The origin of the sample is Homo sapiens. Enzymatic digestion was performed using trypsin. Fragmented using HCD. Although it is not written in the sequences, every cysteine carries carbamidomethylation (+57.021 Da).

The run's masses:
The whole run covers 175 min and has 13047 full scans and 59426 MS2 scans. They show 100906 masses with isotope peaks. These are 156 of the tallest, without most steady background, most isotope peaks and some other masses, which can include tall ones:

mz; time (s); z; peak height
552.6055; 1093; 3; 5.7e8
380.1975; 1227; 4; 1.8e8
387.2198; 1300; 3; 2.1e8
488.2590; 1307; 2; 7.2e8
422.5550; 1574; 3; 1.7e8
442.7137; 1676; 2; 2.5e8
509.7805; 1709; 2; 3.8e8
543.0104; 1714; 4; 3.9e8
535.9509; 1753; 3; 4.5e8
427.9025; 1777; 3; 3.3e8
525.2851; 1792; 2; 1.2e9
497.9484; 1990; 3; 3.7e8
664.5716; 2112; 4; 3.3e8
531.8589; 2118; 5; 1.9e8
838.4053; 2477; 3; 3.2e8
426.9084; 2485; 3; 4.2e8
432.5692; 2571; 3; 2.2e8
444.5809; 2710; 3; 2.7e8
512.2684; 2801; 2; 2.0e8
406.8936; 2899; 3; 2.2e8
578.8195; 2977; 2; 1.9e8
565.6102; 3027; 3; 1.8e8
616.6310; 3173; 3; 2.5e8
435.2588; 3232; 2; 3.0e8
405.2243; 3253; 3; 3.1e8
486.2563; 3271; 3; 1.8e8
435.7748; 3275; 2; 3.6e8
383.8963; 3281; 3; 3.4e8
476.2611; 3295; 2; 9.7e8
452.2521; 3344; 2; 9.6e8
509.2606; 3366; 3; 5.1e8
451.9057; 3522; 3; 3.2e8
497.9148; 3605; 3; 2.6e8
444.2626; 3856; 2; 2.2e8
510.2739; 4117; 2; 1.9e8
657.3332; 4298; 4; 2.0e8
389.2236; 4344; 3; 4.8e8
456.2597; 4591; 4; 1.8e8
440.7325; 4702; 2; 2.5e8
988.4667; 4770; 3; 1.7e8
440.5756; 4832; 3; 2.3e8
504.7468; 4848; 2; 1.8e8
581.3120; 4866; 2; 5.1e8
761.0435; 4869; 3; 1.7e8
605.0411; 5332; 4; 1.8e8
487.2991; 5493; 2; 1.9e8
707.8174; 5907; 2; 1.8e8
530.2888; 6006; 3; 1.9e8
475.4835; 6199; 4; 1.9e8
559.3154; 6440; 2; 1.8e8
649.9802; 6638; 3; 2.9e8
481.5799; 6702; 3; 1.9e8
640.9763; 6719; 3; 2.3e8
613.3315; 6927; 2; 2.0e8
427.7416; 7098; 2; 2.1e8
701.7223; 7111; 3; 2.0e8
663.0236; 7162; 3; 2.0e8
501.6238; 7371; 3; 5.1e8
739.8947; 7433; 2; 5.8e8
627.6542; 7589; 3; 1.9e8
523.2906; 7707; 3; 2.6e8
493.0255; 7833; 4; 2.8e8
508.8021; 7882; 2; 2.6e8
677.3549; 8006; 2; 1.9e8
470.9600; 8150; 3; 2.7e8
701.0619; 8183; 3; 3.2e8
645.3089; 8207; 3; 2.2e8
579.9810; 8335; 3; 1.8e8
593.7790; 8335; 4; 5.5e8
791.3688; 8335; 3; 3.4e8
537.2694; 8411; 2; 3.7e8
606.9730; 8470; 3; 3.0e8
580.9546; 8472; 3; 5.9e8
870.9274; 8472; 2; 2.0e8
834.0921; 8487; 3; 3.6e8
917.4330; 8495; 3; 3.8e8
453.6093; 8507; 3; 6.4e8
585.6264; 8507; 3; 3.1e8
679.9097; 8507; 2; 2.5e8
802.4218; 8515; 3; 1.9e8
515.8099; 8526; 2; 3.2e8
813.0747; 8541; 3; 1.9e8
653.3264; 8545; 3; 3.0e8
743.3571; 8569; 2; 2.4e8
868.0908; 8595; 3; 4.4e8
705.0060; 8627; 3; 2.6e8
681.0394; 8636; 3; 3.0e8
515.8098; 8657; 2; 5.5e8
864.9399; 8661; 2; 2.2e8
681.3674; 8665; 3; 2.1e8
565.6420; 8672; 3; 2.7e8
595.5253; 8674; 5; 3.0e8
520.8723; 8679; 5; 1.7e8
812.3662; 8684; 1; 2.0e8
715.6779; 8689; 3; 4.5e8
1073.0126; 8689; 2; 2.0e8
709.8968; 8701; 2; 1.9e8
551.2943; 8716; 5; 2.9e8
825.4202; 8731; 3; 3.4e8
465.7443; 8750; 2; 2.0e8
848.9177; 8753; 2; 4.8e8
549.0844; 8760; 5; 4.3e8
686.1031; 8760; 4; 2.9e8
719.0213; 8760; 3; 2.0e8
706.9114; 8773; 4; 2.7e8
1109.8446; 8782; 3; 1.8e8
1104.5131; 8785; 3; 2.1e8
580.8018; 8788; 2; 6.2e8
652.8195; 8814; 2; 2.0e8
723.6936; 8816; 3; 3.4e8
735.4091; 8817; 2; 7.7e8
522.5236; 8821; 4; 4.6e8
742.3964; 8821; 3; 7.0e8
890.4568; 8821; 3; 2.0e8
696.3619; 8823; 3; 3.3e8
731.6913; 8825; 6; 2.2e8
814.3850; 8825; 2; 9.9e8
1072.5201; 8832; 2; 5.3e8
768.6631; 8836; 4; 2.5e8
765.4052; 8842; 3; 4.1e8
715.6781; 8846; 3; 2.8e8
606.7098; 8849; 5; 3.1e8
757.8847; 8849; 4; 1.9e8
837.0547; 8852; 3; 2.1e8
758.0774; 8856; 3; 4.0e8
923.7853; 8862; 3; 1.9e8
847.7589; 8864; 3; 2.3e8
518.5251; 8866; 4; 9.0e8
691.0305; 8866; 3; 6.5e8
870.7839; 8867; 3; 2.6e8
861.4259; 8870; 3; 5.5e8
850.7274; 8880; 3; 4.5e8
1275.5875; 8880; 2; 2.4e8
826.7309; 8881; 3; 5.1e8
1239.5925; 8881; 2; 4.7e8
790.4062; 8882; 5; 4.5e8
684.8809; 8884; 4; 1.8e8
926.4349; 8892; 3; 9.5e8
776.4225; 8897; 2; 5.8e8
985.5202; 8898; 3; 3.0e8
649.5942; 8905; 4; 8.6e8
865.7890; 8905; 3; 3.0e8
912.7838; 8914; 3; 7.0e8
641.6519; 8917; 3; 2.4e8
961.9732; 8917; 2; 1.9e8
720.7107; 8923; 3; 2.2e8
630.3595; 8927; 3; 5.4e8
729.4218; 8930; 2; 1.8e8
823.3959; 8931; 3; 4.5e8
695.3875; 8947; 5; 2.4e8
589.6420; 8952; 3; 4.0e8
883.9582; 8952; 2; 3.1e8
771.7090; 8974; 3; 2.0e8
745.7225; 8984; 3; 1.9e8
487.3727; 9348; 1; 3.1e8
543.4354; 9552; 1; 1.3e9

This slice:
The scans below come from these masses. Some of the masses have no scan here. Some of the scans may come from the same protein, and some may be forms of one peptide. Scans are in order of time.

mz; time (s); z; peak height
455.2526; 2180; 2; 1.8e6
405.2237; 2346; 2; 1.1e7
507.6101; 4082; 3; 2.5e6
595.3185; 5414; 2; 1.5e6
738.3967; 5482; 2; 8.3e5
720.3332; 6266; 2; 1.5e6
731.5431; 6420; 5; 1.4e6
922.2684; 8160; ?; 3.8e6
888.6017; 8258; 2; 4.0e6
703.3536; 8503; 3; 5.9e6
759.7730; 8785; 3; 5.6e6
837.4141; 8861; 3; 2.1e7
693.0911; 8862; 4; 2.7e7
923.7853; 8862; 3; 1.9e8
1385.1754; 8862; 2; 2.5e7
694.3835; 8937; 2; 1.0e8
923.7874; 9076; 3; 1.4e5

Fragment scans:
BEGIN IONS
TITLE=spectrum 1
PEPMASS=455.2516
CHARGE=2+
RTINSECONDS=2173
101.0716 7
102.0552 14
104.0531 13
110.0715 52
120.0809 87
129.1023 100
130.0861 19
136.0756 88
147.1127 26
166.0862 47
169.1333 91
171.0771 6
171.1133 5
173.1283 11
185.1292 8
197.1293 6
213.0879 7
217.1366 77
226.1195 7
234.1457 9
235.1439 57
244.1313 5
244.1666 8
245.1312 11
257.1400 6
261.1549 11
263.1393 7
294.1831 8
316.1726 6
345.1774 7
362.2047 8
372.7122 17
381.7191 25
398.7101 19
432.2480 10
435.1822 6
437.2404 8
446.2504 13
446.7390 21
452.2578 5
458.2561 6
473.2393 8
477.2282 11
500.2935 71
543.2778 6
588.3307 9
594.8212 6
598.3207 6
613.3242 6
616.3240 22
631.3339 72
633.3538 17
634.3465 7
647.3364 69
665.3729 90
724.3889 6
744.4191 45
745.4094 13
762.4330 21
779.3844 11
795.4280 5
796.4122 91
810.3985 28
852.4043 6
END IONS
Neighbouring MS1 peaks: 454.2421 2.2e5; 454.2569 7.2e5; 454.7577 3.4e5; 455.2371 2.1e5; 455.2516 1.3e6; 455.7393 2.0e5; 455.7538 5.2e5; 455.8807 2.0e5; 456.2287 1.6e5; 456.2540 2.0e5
Interpreted peaks: 166.0862 -> y1, 294.1831 -> y2, 665.3729 -> y6, 796.4122 -> y7, 398.7101 -> y7^2, 245.1312 -> b2, 458.2561 -> b4, 616.3240 -> b6, 744.4191 -> b7, 372.7122 -> b7^2, 779.3844 -> y7-NH3, 217.1366 -> a2, 588.3307 -> a6, 446.2504 -> precursor-H2O^2, 446.7390 -> precursor-NH3^2, 104.0531 -> immonium M, 120.0809 -> immonium F
Proposed sequence: LMGRGTKF, 98%
Protein: Myelin proteolipid protein (PLP1, P60201)

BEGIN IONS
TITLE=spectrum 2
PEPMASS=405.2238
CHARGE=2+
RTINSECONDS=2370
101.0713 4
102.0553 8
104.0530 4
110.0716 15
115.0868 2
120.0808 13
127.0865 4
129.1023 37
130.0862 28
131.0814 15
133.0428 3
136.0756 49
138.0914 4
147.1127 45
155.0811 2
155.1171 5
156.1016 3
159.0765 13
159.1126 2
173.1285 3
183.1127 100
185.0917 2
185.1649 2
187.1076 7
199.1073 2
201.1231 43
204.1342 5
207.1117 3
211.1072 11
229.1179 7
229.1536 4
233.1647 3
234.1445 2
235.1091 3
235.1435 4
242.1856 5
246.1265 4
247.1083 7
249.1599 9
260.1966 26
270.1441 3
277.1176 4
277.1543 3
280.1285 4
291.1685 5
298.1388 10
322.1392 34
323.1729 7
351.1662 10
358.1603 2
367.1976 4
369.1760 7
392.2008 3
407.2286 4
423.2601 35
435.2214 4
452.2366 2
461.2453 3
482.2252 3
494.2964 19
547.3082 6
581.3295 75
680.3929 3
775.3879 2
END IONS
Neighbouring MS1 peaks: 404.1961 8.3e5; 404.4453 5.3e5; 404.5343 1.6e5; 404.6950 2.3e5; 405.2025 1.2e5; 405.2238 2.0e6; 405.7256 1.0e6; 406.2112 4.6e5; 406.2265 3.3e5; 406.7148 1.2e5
Interpreted peaks: 147.1127 -> y1, 260.1966 -> y2, 423.2601 -> y3, 494.2964 -> y4, 581.3295 -> y5, 291.1685 -> y5^2, 680.3929 -> y6, 229.1179 -> b2, 129.1023 -> y1-H2O, 130.0862 -> y1-NH3, 242.1856 -> y2-H2O, 211.1072 -> b2-H2O, 298.1388 -> b3-H2O, 369.1760 -> b4-H2O, 102.0553 -> a1, 201.1231 -> a2, 131.0814 -> int SA-CO, 159.0765 -> int SA, 159.1126 -> int VS-CO, 187.1076 -> int VS, 207.1117 -> int AY-CO, 235.1091 -> int AY, 249.1599 -> int YI-CO, 277.1543 -> int YI, 322.1392 -> int SAY, 435.2214 -> int SAYI, 136.0756 -> immonium Y
Proposed sequence: EVSAYIK, 99%
Protein: Elongation factor 1-alpha 2 (EEF1A2, Q05639)

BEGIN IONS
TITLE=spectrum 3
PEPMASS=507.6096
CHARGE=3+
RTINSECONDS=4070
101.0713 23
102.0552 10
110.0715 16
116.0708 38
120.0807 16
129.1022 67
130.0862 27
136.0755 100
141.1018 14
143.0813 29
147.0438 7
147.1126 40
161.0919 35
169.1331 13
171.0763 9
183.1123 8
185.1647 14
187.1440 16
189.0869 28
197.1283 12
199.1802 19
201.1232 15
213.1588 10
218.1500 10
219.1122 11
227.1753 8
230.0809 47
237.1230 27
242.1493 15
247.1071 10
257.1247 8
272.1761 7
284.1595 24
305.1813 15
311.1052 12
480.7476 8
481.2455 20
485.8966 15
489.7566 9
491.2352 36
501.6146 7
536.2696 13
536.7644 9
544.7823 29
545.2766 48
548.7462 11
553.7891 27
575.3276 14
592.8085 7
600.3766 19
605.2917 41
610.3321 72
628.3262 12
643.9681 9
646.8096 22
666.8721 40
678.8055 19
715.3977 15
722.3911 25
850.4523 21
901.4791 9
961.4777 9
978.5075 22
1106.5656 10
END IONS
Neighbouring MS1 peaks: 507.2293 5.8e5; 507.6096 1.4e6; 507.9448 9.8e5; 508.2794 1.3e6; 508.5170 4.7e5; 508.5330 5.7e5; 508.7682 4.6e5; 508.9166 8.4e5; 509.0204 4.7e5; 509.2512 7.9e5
Interpreted peaks: 147.1126 -> y1, 305.1813 -> y3, 575.3276 -> y5, 722.3911 -> y6, 850.4523 -> y7, 978.5075 -> y8, 489.7566 -> y8^2, 1106.5656 -> y9, 553.7891 -> y9^2, 610.3321 -> y10^2, 666.8721 -> y11^2, 189.0869 -> b2, 129.1022 -> y1-H2O, 130.0862 -> y1-NH3, 961.4777 -> y8-NH3, 480.7476 -> y8-H2O^2, 481.2455 -> y8-NH3^2, 544.7823 -> y9-H2O^2, 545.2766 -> y9-NH3^2, 171.0763 -> b2-H2O, 284.1595 -> b3-H2O, 161.0919 -> a2, 501.6146 -> precursor-H2O^3, 199.1802 -> int IL-CO, 227.1753 -> int IL, 242.1493 -> int LQ, 257.1247 -> int QQ, 101.0713 -> immonium Q, 120.0807 -> immonium F
Proposed sequence: STILQQQFNRTGK, 99%
Protein: Talin-2 (TLN2, Q9Y4G6)

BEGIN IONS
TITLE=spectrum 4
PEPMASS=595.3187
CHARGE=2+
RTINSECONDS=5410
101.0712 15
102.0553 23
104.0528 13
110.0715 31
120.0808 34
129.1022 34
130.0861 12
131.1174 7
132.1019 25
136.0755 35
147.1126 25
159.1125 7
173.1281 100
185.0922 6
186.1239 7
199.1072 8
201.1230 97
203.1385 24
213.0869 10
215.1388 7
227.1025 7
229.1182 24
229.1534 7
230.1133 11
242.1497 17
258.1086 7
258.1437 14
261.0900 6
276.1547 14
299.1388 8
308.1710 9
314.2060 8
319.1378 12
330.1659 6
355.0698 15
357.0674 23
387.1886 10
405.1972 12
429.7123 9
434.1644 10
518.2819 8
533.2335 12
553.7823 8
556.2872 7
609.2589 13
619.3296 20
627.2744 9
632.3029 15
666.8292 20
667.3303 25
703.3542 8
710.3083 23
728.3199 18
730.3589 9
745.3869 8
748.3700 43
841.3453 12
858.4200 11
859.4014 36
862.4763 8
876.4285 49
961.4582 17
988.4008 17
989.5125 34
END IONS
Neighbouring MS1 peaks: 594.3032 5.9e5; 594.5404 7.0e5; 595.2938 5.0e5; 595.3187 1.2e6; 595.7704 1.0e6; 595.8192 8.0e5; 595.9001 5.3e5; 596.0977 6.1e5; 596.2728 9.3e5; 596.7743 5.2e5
Interpreted peaks: 147.1126 -> y1, 276.1547 -> y2, 405.1972 -> y3, 518.2819 -> y4, 619.3296 -> y5, 748.3700 -> y6, 876.4285 -> y7, 989.5125 -> y8, 201.1230 -> b2, 314.2060 -> b3, 129.1022 -> y1-H2O, 130.0861 -> y1-NH3, 258.1437 -> y2-H2O, 387.1886 -> y3-H2O, 730.3589 -> y6-H2O, 858.4200 -> y7-H2O, 859.4014 -> y7-NH3, 429.7123 -> y7-H2O^2, 173.1281 -> a2, 215.1388 -> int TI, 230.1133 -> int QE-CO, 242.1497 -> int IQ, 258.1086 -> int QE, 101.0712 -> immonium Q, 102.0553 -> immonium E
Proposed sequence: SLIQETIEEK, 99%
Protein: Talin-2 (TLN2, Q9Y4G6)

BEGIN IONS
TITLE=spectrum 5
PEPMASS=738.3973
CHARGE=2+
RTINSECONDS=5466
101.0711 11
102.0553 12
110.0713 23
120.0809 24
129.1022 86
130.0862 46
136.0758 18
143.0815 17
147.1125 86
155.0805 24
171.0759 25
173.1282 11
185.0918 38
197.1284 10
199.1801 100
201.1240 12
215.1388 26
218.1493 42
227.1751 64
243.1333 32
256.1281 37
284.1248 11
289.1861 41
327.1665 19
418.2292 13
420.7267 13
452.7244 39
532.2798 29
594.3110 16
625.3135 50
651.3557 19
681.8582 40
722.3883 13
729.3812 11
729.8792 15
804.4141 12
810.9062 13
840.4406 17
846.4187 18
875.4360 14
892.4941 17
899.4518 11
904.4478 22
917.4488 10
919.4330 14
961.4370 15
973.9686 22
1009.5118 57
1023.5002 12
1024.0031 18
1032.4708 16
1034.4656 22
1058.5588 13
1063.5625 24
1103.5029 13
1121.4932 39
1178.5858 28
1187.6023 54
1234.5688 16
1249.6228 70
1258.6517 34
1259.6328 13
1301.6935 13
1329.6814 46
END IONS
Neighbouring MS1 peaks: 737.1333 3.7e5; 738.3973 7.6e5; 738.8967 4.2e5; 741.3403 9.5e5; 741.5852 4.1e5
Interpreted peaks: 147.1125 -> y1, 218.1493 -> y2, 289.1861 -> y3, 418.2292 -> y4, 1063.5625 -> y10, 532.2798 -> y10^2, 1178.5858 -> y11, 1249.6228 -> y12, 625.3135 -> y12^2, 681.8582 -> y13^2, 227.1751 -> b2, 1058.5588 -> b10, 1187.6023 -> b11, 594.3110 -> b11^2, 1258.6517 -> b12, 1329.6814 -> b13, 129.1022 -> y1-H2O, 130.0862 -> y1-NH3, 201.1240 -> y2-NH3, 199.1801 -> a2, 1301.6935 -> a13, 729.3812 -> precursor-H2O^2, 729.8792 -> precursor-NH3^2, 143.0815 -> int AA, 102.0553 -> immonium E
Proposed sequence: LLADSTARMVEAAK, 99%
Protein: Talin-2 (TLN2, Q9Y4G6)

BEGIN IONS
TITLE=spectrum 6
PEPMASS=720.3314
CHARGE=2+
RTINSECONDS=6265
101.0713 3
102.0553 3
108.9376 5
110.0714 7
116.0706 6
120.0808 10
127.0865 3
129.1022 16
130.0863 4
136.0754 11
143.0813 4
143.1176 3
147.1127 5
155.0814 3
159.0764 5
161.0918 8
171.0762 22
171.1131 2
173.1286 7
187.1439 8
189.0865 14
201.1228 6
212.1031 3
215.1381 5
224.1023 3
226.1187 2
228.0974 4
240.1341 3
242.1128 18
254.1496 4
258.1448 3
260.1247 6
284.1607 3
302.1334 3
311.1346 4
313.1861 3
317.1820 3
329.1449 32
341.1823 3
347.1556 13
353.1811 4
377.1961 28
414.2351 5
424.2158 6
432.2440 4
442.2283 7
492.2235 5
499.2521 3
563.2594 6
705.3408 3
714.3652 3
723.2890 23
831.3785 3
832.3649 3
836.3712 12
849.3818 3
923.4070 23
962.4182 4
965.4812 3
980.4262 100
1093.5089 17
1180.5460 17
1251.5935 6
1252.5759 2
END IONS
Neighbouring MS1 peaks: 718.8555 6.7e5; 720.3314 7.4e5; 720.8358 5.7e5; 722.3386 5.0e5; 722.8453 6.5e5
Interpreted peaks: 377.1961 -> y3, 492.2235 -> y4, 563.2594 -> y5, 723.2890 -> y6, 836.3712 -> y7, 923.4070 -> y8, 980.4262 -> y9, 1093.5089 -> y10, 1180.5460 -> y11, 189.0865 -> b2, 260.1247 -> b3, 347.1556 -> b4, 962.4182 -> y9-H2O, 171.0762 -> b2-H2O, 242.1128 -> b3-H2O, 329.1449 -> b4-H2O, 442.2283 -> b5-H2O, 499.2521 -> b6-H2O, 161.0918 -> a2, 143.1176 -> int IG-CO, 159.0764 -> int SA, 171.1131 -> int IG, 173.1286 -> int SI-CO, 201.1228 -> int SI, 240.1341 -> int SIG-H2O, 258.1448 -> int SIG
Proposed sequence: TSASIGSLCADARM, 99%
Protein: Myelin proteolipid protein (PLP1, P60201)

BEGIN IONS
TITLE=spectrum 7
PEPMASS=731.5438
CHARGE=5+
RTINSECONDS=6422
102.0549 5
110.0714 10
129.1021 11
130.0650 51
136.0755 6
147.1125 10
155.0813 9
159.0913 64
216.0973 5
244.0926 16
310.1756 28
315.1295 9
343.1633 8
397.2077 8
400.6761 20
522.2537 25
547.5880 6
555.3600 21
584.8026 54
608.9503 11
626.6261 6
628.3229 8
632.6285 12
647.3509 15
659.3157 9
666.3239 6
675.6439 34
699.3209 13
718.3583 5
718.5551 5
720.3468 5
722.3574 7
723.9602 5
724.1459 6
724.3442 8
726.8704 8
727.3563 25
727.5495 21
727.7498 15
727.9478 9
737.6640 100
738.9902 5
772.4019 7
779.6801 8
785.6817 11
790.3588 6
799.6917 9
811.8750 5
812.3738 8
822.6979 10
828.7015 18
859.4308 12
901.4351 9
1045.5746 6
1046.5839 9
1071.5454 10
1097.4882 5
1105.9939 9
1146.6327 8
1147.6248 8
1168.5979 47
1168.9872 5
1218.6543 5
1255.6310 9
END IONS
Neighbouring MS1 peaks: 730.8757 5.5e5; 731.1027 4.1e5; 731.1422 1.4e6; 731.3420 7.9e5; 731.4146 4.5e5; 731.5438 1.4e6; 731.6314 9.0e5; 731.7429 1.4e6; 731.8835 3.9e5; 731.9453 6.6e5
Interpreted peaks: 147.1125 -> y1, 310.1756 -> y2, 522.2537 -> y4, 659.3157 -> y5, 772.4019 -> y6, 901.4351 -> y7, 1071.5454 -> y9, 1168.5979 -> y10, 584.8026 -> y10^2, 1255.6310 -> y11, 628.3229 -> y11^2, 343.1633 -> b5^2, 400.6761 -> b6^2, 547.5880 -> b14^3, 608.9503 -> b16^3, 632.6285 -> b17^3, 675.6439 -> b18^3, 699.3209 -> b19^3, 1105.9939 -> b20^2, 737.6640 -> b20^3, 799.6917 -> b21^3, 828.7015 -> b22^3, 129.1021 -> y1-H2O, 811.8750 -> b14-H2O^2, 812.3738 -> b14-NH3^2, 1097.4882 -> b20-NH3^2, 155.0813 -> int PG, 216.0973 -> int NT, 397.2077 -> int PGLE, 647.3509 -> int PGLELH, 102.0549 -> immonium E, 110.0714 -> immonium H, 136.0755 -> immonium Y, 159.0913 -> immonium W
Proposed sequence: RPRCDDSPRTPSNTPSAEADWSPGLELHPDYK via the M+2 peak, 99%
Protein: Deoxynucleoside triphosphate triphosphohydrolase SAMHD1 (SAMHD1, Q9Y3Z3)

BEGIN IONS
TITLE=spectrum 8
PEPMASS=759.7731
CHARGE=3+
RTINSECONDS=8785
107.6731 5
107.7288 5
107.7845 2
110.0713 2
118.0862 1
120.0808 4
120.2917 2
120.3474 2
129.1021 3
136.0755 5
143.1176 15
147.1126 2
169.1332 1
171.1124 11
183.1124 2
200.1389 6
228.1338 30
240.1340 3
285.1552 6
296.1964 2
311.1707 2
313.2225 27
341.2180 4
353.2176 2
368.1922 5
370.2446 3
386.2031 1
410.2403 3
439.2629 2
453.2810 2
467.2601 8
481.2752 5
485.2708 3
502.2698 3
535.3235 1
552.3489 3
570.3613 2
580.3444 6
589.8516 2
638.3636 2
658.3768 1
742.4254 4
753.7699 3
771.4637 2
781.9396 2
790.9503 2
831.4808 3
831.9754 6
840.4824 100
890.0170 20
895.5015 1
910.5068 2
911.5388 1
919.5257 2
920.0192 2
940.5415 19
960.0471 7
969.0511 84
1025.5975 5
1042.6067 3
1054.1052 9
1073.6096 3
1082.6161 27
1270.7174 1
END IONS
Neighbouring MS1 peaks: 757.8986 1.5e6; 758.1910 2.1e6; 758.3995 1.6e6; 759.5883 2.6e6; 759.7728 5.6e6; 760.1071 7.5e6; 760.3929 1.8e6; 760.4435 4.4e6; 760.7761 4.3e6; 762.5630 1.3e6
Interpreted peaks: 118.0862 -> y1, 502.2698 -> y5, 1042.6067 -> y10, 1270.7174 -> y12, 742.4254 -> y14^2, 840.4824 -> y16^2, 890.0170 -> y17^2, 940.5415 -> y18^2, 969.0511 -> y19^2, 1025.5975 -> y20^2, 1054.1052 -> y21^2, 1082.6161 -> y22^2, 171.1124 -> b2, 228.1338 -> b3, 341.2180 -> b4, 831.4808 -> y16-H2O^2, 831.9754 -> y16-NH3^2, 960.0471 -> y19-H2O^2, 1073.6096 -> y22-H2O^2, 481.2752 -> b6-H2O, 580.3444 -> b7-H2O, 143.1176 -> a2, 200.1389 -> a3, 313.2225 -> a4, 753.7699 -> precursor-H2O^3, 285.1552 -> int GGIG, 296.1964 -> int VPV, 353.2176 -> int VPVG, 638.3636 -> int PVGRVE
Proposed sequence: IGGIGTVPVGRVETGILRPGMVV, 99%
Protein: Elongation factor 1-alpha 2 (EEF1A2, Q05639)

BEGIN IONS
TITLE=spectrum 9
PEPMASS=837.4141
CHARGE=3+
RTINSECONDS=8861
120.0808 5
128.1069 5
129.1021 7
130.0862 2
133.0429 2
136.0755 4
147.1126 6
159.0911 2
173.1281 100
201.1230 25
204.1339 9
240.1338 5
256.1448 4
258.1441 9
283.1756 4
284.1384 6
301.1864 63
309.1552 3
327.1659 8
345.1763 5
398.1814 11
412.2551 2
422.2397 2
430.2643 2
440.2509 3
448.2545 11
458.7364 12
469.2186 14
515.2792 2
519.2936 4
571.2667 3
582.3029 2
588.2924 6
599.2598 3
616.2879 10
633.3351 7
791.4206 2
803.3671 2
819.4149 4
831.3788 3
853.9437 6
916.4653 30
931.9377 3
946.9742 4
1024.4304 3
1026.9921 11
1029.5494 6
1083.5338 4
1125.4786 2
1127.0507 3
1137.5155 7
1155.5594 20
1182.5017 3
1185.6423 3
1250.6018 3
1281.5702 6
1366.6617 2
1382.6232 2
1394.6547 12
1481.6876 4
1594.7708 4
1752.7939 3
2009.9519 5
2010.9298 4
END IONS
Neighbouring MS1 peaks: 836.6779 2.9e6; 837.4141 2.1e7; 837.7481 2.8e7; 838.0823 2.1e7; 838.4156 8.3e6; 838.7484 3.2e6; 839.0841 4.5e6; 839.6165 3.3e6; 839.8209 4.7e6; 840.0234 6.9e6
Interpreted peaks: 147.1126 -> y1, 204.1339 -> y2, 301.1864 -> y3, 448.2545 -> y4, 519.2936 -> y5, 633.3351 -> y6, 819.4149 -> y7, 916.4653 -> y8, 458.7364 -> y8^2, 1029.5494 -> y9, 515.2792 -> y9^2, 1185.6423 -> y11, 853.9437 -> y15^2, 946.9742 -> y17^2, 1026.9921 -> y18^2, 1083.5338 -> y19^2, 1127.0507 -> y20^2, 1155.5594 -> y21^2, 201.1230 -> b2, 258.1441 -> b3, 345.1763 -> b4, 1382.6232 -> b13, 1481.6876 -> b14, 1594.7708 -> b15, 129.1021 -> y1-H2O, 130.0862 -> y1-NH3, 283.1756 -> y3-H2O, 240.1338 -> b3-H2O, 327.1659 -> b4-H2O, 440.2509 -> b5-H2O, 173.1281 -> a2, 256.1448 -> int PW-CO, 284.1384 -> int PW, 398.1814 -> int PWN, 469.2186 -> int PWNA, 616.2879 -> int PWNAF, 120.0808 -> immonium F, 133.0429 -> immonium C(cam), 136.0755 -> immonium Y, 159.0911 -> immonium W
Proposed sequence: SIGSLCADARMYGVLPWNAFPGK, 99%
Protein: Myelin proteolipid protein (PLP1, P60201)

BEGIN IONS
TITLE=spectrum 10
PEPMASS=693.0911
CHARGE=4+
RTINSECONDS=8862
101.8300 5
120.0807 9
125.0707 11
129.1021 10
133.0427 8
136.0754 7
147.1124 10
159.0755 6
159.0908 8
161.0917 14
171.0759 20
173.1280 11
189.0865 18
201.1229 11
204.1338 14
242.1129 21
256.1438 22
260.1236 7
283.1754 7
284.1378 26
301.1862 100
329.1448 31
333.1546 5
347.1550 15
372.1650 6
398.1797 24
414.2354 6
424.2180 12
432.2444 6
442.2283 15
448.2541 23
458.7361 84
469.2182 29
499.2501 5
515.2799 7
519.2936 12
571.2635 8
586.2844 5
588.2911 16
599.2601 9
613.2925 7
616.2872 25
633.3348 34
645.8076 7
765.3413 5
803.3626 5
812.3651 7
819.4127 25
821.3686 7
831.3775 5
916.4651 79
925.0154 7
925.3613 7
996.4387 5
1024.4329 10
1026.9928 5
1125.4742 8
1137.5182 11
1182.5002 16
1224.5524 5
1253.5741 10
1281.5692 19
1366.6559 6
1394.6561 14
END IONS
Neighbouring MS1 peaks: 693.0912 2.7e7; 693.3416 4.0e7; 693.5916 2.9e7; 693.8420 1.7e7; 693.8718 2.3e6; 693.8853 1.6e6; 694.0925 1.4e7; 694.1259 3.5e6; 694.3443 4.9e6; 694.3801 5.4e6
Against scan 9, the neutral mass is about 259.11 Da heavier. The peaks in common include that scan's y4, y5, y6, y7, y8, y8^2, y9^2 and y18^2.
Interpreted peaks: 147.1124 -> y1, 204.1338 -> y2, 301.1862 -> y3, 448.2541 -> y4, 519.2936 -> y5, 633.3348 -> y6, 819.4127 -> y7, 916.4651 -> y8, 458.7361 -> y8^2, 515.2799 -> y9^2, 1026.9928 -> y18^2, 189.0865 -> b2, 260.1236 -> b3, 347.1550 -> b4, 645.8076 -> b13^2, 821.3686 -> b16^2, 129.1021 -> y1-H2O, 283.1754 -> y3-H2O, 171.0759 -> b2-H2O, 242.1129 -> b3-H2O, 329.1448 -> b4-H2O, 442.2283 -> b5-H2O, 499.2501 -> b6-H2O, 586.2844 -> b7-H2O, 812.3651 -> b16-H2O^2, 161.0917 -> a2, 159.0755 -> int SA, 173.1280 -> int SI-CO, 201.1229 -> int SI, 256.1438 -> int PW-CO, 284.1378 -> int PW, 333.1546 -> int NAF, 372.1650 -> int WNA, 398.1797 -> int PWN, 469.2182 -> int PWNA, 616.2872 -> int PWNAF, 120.0807 -> immonium F, 133.0427 -> immonium C(cam), 136.0754 -> immonium Y, 159.0908 -> immonium W
Proposed sequence: TSASIGSLCADARMYGVLPWNAFPGK, 99%
Protein: Myelin proteolipid protein (PLP1, P60201)

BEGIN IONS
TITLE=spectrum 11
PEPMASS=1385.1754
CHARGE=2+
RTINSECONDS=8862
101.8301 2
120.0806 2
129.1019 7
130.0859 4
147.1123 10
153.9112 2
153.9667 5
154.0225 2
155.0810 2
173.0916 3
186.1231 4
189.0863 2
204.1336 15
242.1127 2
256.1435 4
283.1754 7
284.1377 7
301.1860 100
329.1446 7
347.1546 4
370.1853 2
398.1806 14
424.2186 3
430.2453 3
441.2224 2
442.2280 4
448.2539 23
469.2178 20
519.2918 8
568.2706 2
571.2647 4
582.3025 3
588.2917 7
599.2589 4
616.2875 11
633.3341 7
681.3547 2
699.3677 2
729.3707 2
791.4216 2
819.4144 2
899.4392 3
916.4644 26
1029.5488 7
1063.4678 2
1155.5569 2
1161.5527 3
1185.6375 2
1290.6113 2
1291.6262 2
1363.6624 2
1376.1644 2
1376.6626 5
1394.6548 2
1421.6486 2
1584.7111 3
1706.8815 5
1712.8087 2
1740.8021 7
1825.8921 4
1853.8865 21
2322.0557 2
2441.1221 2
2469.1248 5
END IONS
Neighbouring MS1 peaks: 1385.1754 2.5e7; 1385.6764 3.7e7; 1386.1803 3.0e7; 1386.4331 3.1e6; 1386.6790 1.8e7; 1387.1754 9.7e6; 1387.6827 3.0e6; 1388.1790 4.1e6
Same neutral mass as scan 10, in a different charge state and at about the same time. Recurring here: scan 10's y1, y2, y3, y4, y5, y6, y7 and y8.
Interpreted peaks: 147.1123 -> y1, 204.1336 -> y2, 301.1860 -> y3, 448.2539 -> y4, 519.2918 -> y5, 633.3341 -> y6, 819.4144 -> y7, 916.4644 -> y8, 1029.5488 -> y9, 1185.6375 -> y11, 1706.8815 -> y15, 1155.5569 -> y21^2, 189.0863 -> b2, 347.1546 -> b4, 1063.4678 -> b11, 1290.6113 -> b13, 1421.6486 -> b14, 1584.7111 -> b15, 1740.8021 -> b17, 1853.8865 -> b18, 1161.5527 -> b22^2, 129.1019 -> y1-H2O, 130.0859 -> y1-NH3, 186.1231 -> y2-H2O, 283.1754 -> y3-H2O, 430.2453 -> y4-H2O, 899.4392 -> y8-NH3, 242.1127 -> b3-H2O, 329.1446 -> b4-H2O, 442.2280 -> b5-H2O, 699.3677 -> b8-H2O, 1712.8087 -> a17, 1825.8921 -> a18, 1376.1644 -> precursor-H2O^2, 1376.6626 -> precursor-NH3^2, 155.0810 -> int PG, 256.1435 -> int PW-CO, 284.1377 -> int PW, 398.1806 -> int PWN, 469.2178 -> int PWNA, 616.2875 -> int PWNAF, 120.0806 -> immonium F
Proposed sequence: TSASIGSLCADARMYGVLPWNAFPGK, 99%
Protein: Myelin proteolipid protein (PLP1, P60201)

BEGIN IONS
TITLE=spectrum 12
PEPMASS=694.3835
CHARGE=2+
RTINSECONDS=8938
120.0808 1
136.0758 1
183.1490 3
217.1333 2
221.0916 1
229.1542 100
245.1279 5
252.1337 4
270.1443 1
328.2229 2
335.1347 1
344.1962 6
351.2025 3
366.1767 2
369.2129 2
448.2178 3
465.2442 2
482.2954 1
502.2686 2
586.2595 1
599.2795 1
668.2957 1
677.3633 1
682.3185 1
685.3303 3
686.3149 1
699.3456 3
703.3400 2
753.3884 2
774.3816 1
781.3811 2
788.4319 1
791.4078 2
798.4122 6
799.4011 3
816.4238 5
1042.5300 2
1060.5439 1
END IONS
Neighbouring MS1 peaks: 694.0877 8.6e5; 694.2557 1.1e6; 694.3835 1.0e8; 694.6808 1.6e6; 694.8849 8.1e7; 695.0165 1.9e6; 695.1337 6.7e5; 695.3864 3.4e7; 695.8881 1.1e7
Interpreted peaks: 229.1542 -> y2, 328.2229 -> y3, 448.2178 -> b4, 816.4238 -> b8, 1060.5439 -> b10, 599.2795 -> b6-NH3, 699.3456 -> b7-H2O, 798.4122 -> b8-H2O, 799.4011 -> b8-NH3, 1042.5300 -> b10-H2O, 788.4319 -> a8, 217.1333 -> int PF-CO, 221.0916 -> int GY, 245.1279 -> int PF, 252.1337 -> int PAT-H2O, 270.1443 -> int PAT, 335.1347 -> int GYN, 344.1962 -> int VPF, 369.2129 -> int PATV, 120.0808 -> immonium F, 136.0758 -> immonium Y
Proposed sequence: IGYNPATVPFVPI, 85%; else another sequence or form, 15%
Protein: Elongation factor 1-alpha 2 (EEF1A2, Q05639)

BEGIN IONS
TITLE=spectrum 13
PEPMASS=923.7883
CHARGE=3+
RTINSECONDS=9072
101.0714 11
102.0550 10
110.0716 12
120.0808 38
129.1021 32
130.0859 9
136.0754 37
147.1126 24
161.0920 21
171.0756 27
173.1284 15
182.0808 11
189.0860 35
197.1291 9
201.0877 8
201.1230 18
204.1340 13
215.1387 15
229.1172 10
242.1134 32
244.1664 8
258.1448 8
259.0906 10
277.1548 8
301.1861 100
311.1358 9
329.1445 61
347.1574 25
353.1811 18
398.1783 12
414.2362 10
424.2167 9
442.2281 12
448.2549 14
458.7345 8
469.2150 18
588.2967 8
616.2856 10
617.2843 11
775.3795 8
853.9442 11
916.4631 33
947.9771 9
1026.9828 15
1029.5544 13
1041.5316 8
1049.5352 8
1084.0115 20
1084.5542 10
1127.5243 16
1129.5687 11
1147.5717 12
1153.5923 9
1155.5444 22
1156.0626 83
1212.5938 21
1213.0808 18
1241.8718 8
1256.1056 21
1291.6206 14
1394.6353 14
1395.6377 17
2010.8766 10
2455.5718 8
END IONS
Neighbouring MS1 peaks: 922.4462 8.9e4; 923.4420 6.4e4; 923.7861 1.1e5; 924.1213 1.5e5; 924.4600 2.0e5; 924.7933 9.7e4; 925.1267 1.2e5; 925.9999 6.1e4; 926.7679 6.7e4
Same neutral mass as scan 11, in a different charge state, but 3 min later. Recurring here: scan 11's b4, y1, y2, y3, y4, y8, y9 and y21^2.
Interpreted peaks: 147.1126 -> y1, 204.1340 -> y2, 301.1861 -> y3, 448.2549 -> y4, 916.4631 -> y8, 458.7345 -> y8^2, 1029.5544 -> y9, 853.9442 -> y15^2, 1026.9828 -> y18^2, 1155.5444 -> y21^2, 189.0860 -> b2, 347.1574 -> b4, 129.1021 -> y1-H2O, 130.0859 -> y1-NH3, 171.0756 -> b2-H2O, 242.1134 -> b3-H2O, 329.1445 -> b4-H2O, 442.2281 -> b5-H2O, 161.0920 -> a2, 173.1284 -> int SI-CO, 201.1230 -> int SI, 258.1448 -> int SIG, 398.1783 -> int PWN, 469.2150 -> int PWNA, 616.2856 -> int PWNAF, 120.0808 -> immonium F, 136.0754 -> immonium Y
Proposed sequence: TSASIGSLCADARMYGVLPWNAFPGK, 90%
Protein: Myelin proteolipid protein (PLP1, P60201)

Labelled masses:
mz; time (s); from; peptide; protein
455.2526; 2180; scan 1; LMGRGTKF; PLP1
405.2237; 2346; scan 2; EVSAYIK; EEF1A2
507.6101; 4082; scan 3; STILQQQFNRTGK; TLN2
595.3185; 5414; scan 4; SLIQETIEEK; TLN2
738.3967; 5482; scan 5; LLADSTARMVEAAK; TLN2
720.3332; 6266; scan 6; TSASIGSLCADARM; PLP1
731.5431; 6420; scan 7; RPRCDDSPRTPSNTPSAEADWSPGLELHPDYK via the M+2 peak; SAMHD1
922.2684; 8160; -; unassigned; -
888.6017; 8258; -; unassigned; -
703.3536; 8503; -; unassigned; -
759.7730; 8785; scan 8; IGGIGTVPVGRVETGILRPGMVV; EEF1A2
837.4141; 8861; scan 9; SIGSLCADARMYGVLPWNAFPGK; PLP1
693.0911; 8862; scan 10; TSASIGSLCADARMYGVLPWNAFPGK; PLP1
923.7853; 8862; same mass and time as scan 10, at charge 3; TSASIGSLCADARMYGVLPWNAFPGK; PLP1
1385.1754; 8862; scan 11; TSASIGSLCADARMYGVLPWNAFPGK; PLP1
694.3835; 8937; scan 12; IGYNPATVPFVPI; EEF1A2
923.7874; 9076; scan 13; TSASIGSLCADARMYGVLPWNAFPGK; PLP1

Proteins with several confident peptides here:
- Scans 1, 6, 9, 10, 11 and 13: 4 peptides of Myelin proteolipid protein (PLP1, P60201). These scans cover residues 193-218 and 270-277 of its 277 residues.
- Scans 2, 8 and 12: 3 peptides of Elongation factor 1-alpha 2 (EEF1A2, Q05639). These scans cover residues 173-179, 181-193 and 256-278 of its 463 residues.
- Scans 3, 4 and 5: 3 peptides of Talin-2 (TLN2, Q9Y4G6). These scans cover residues 130-139, 432-444 and 865-878 of its 2542 residues.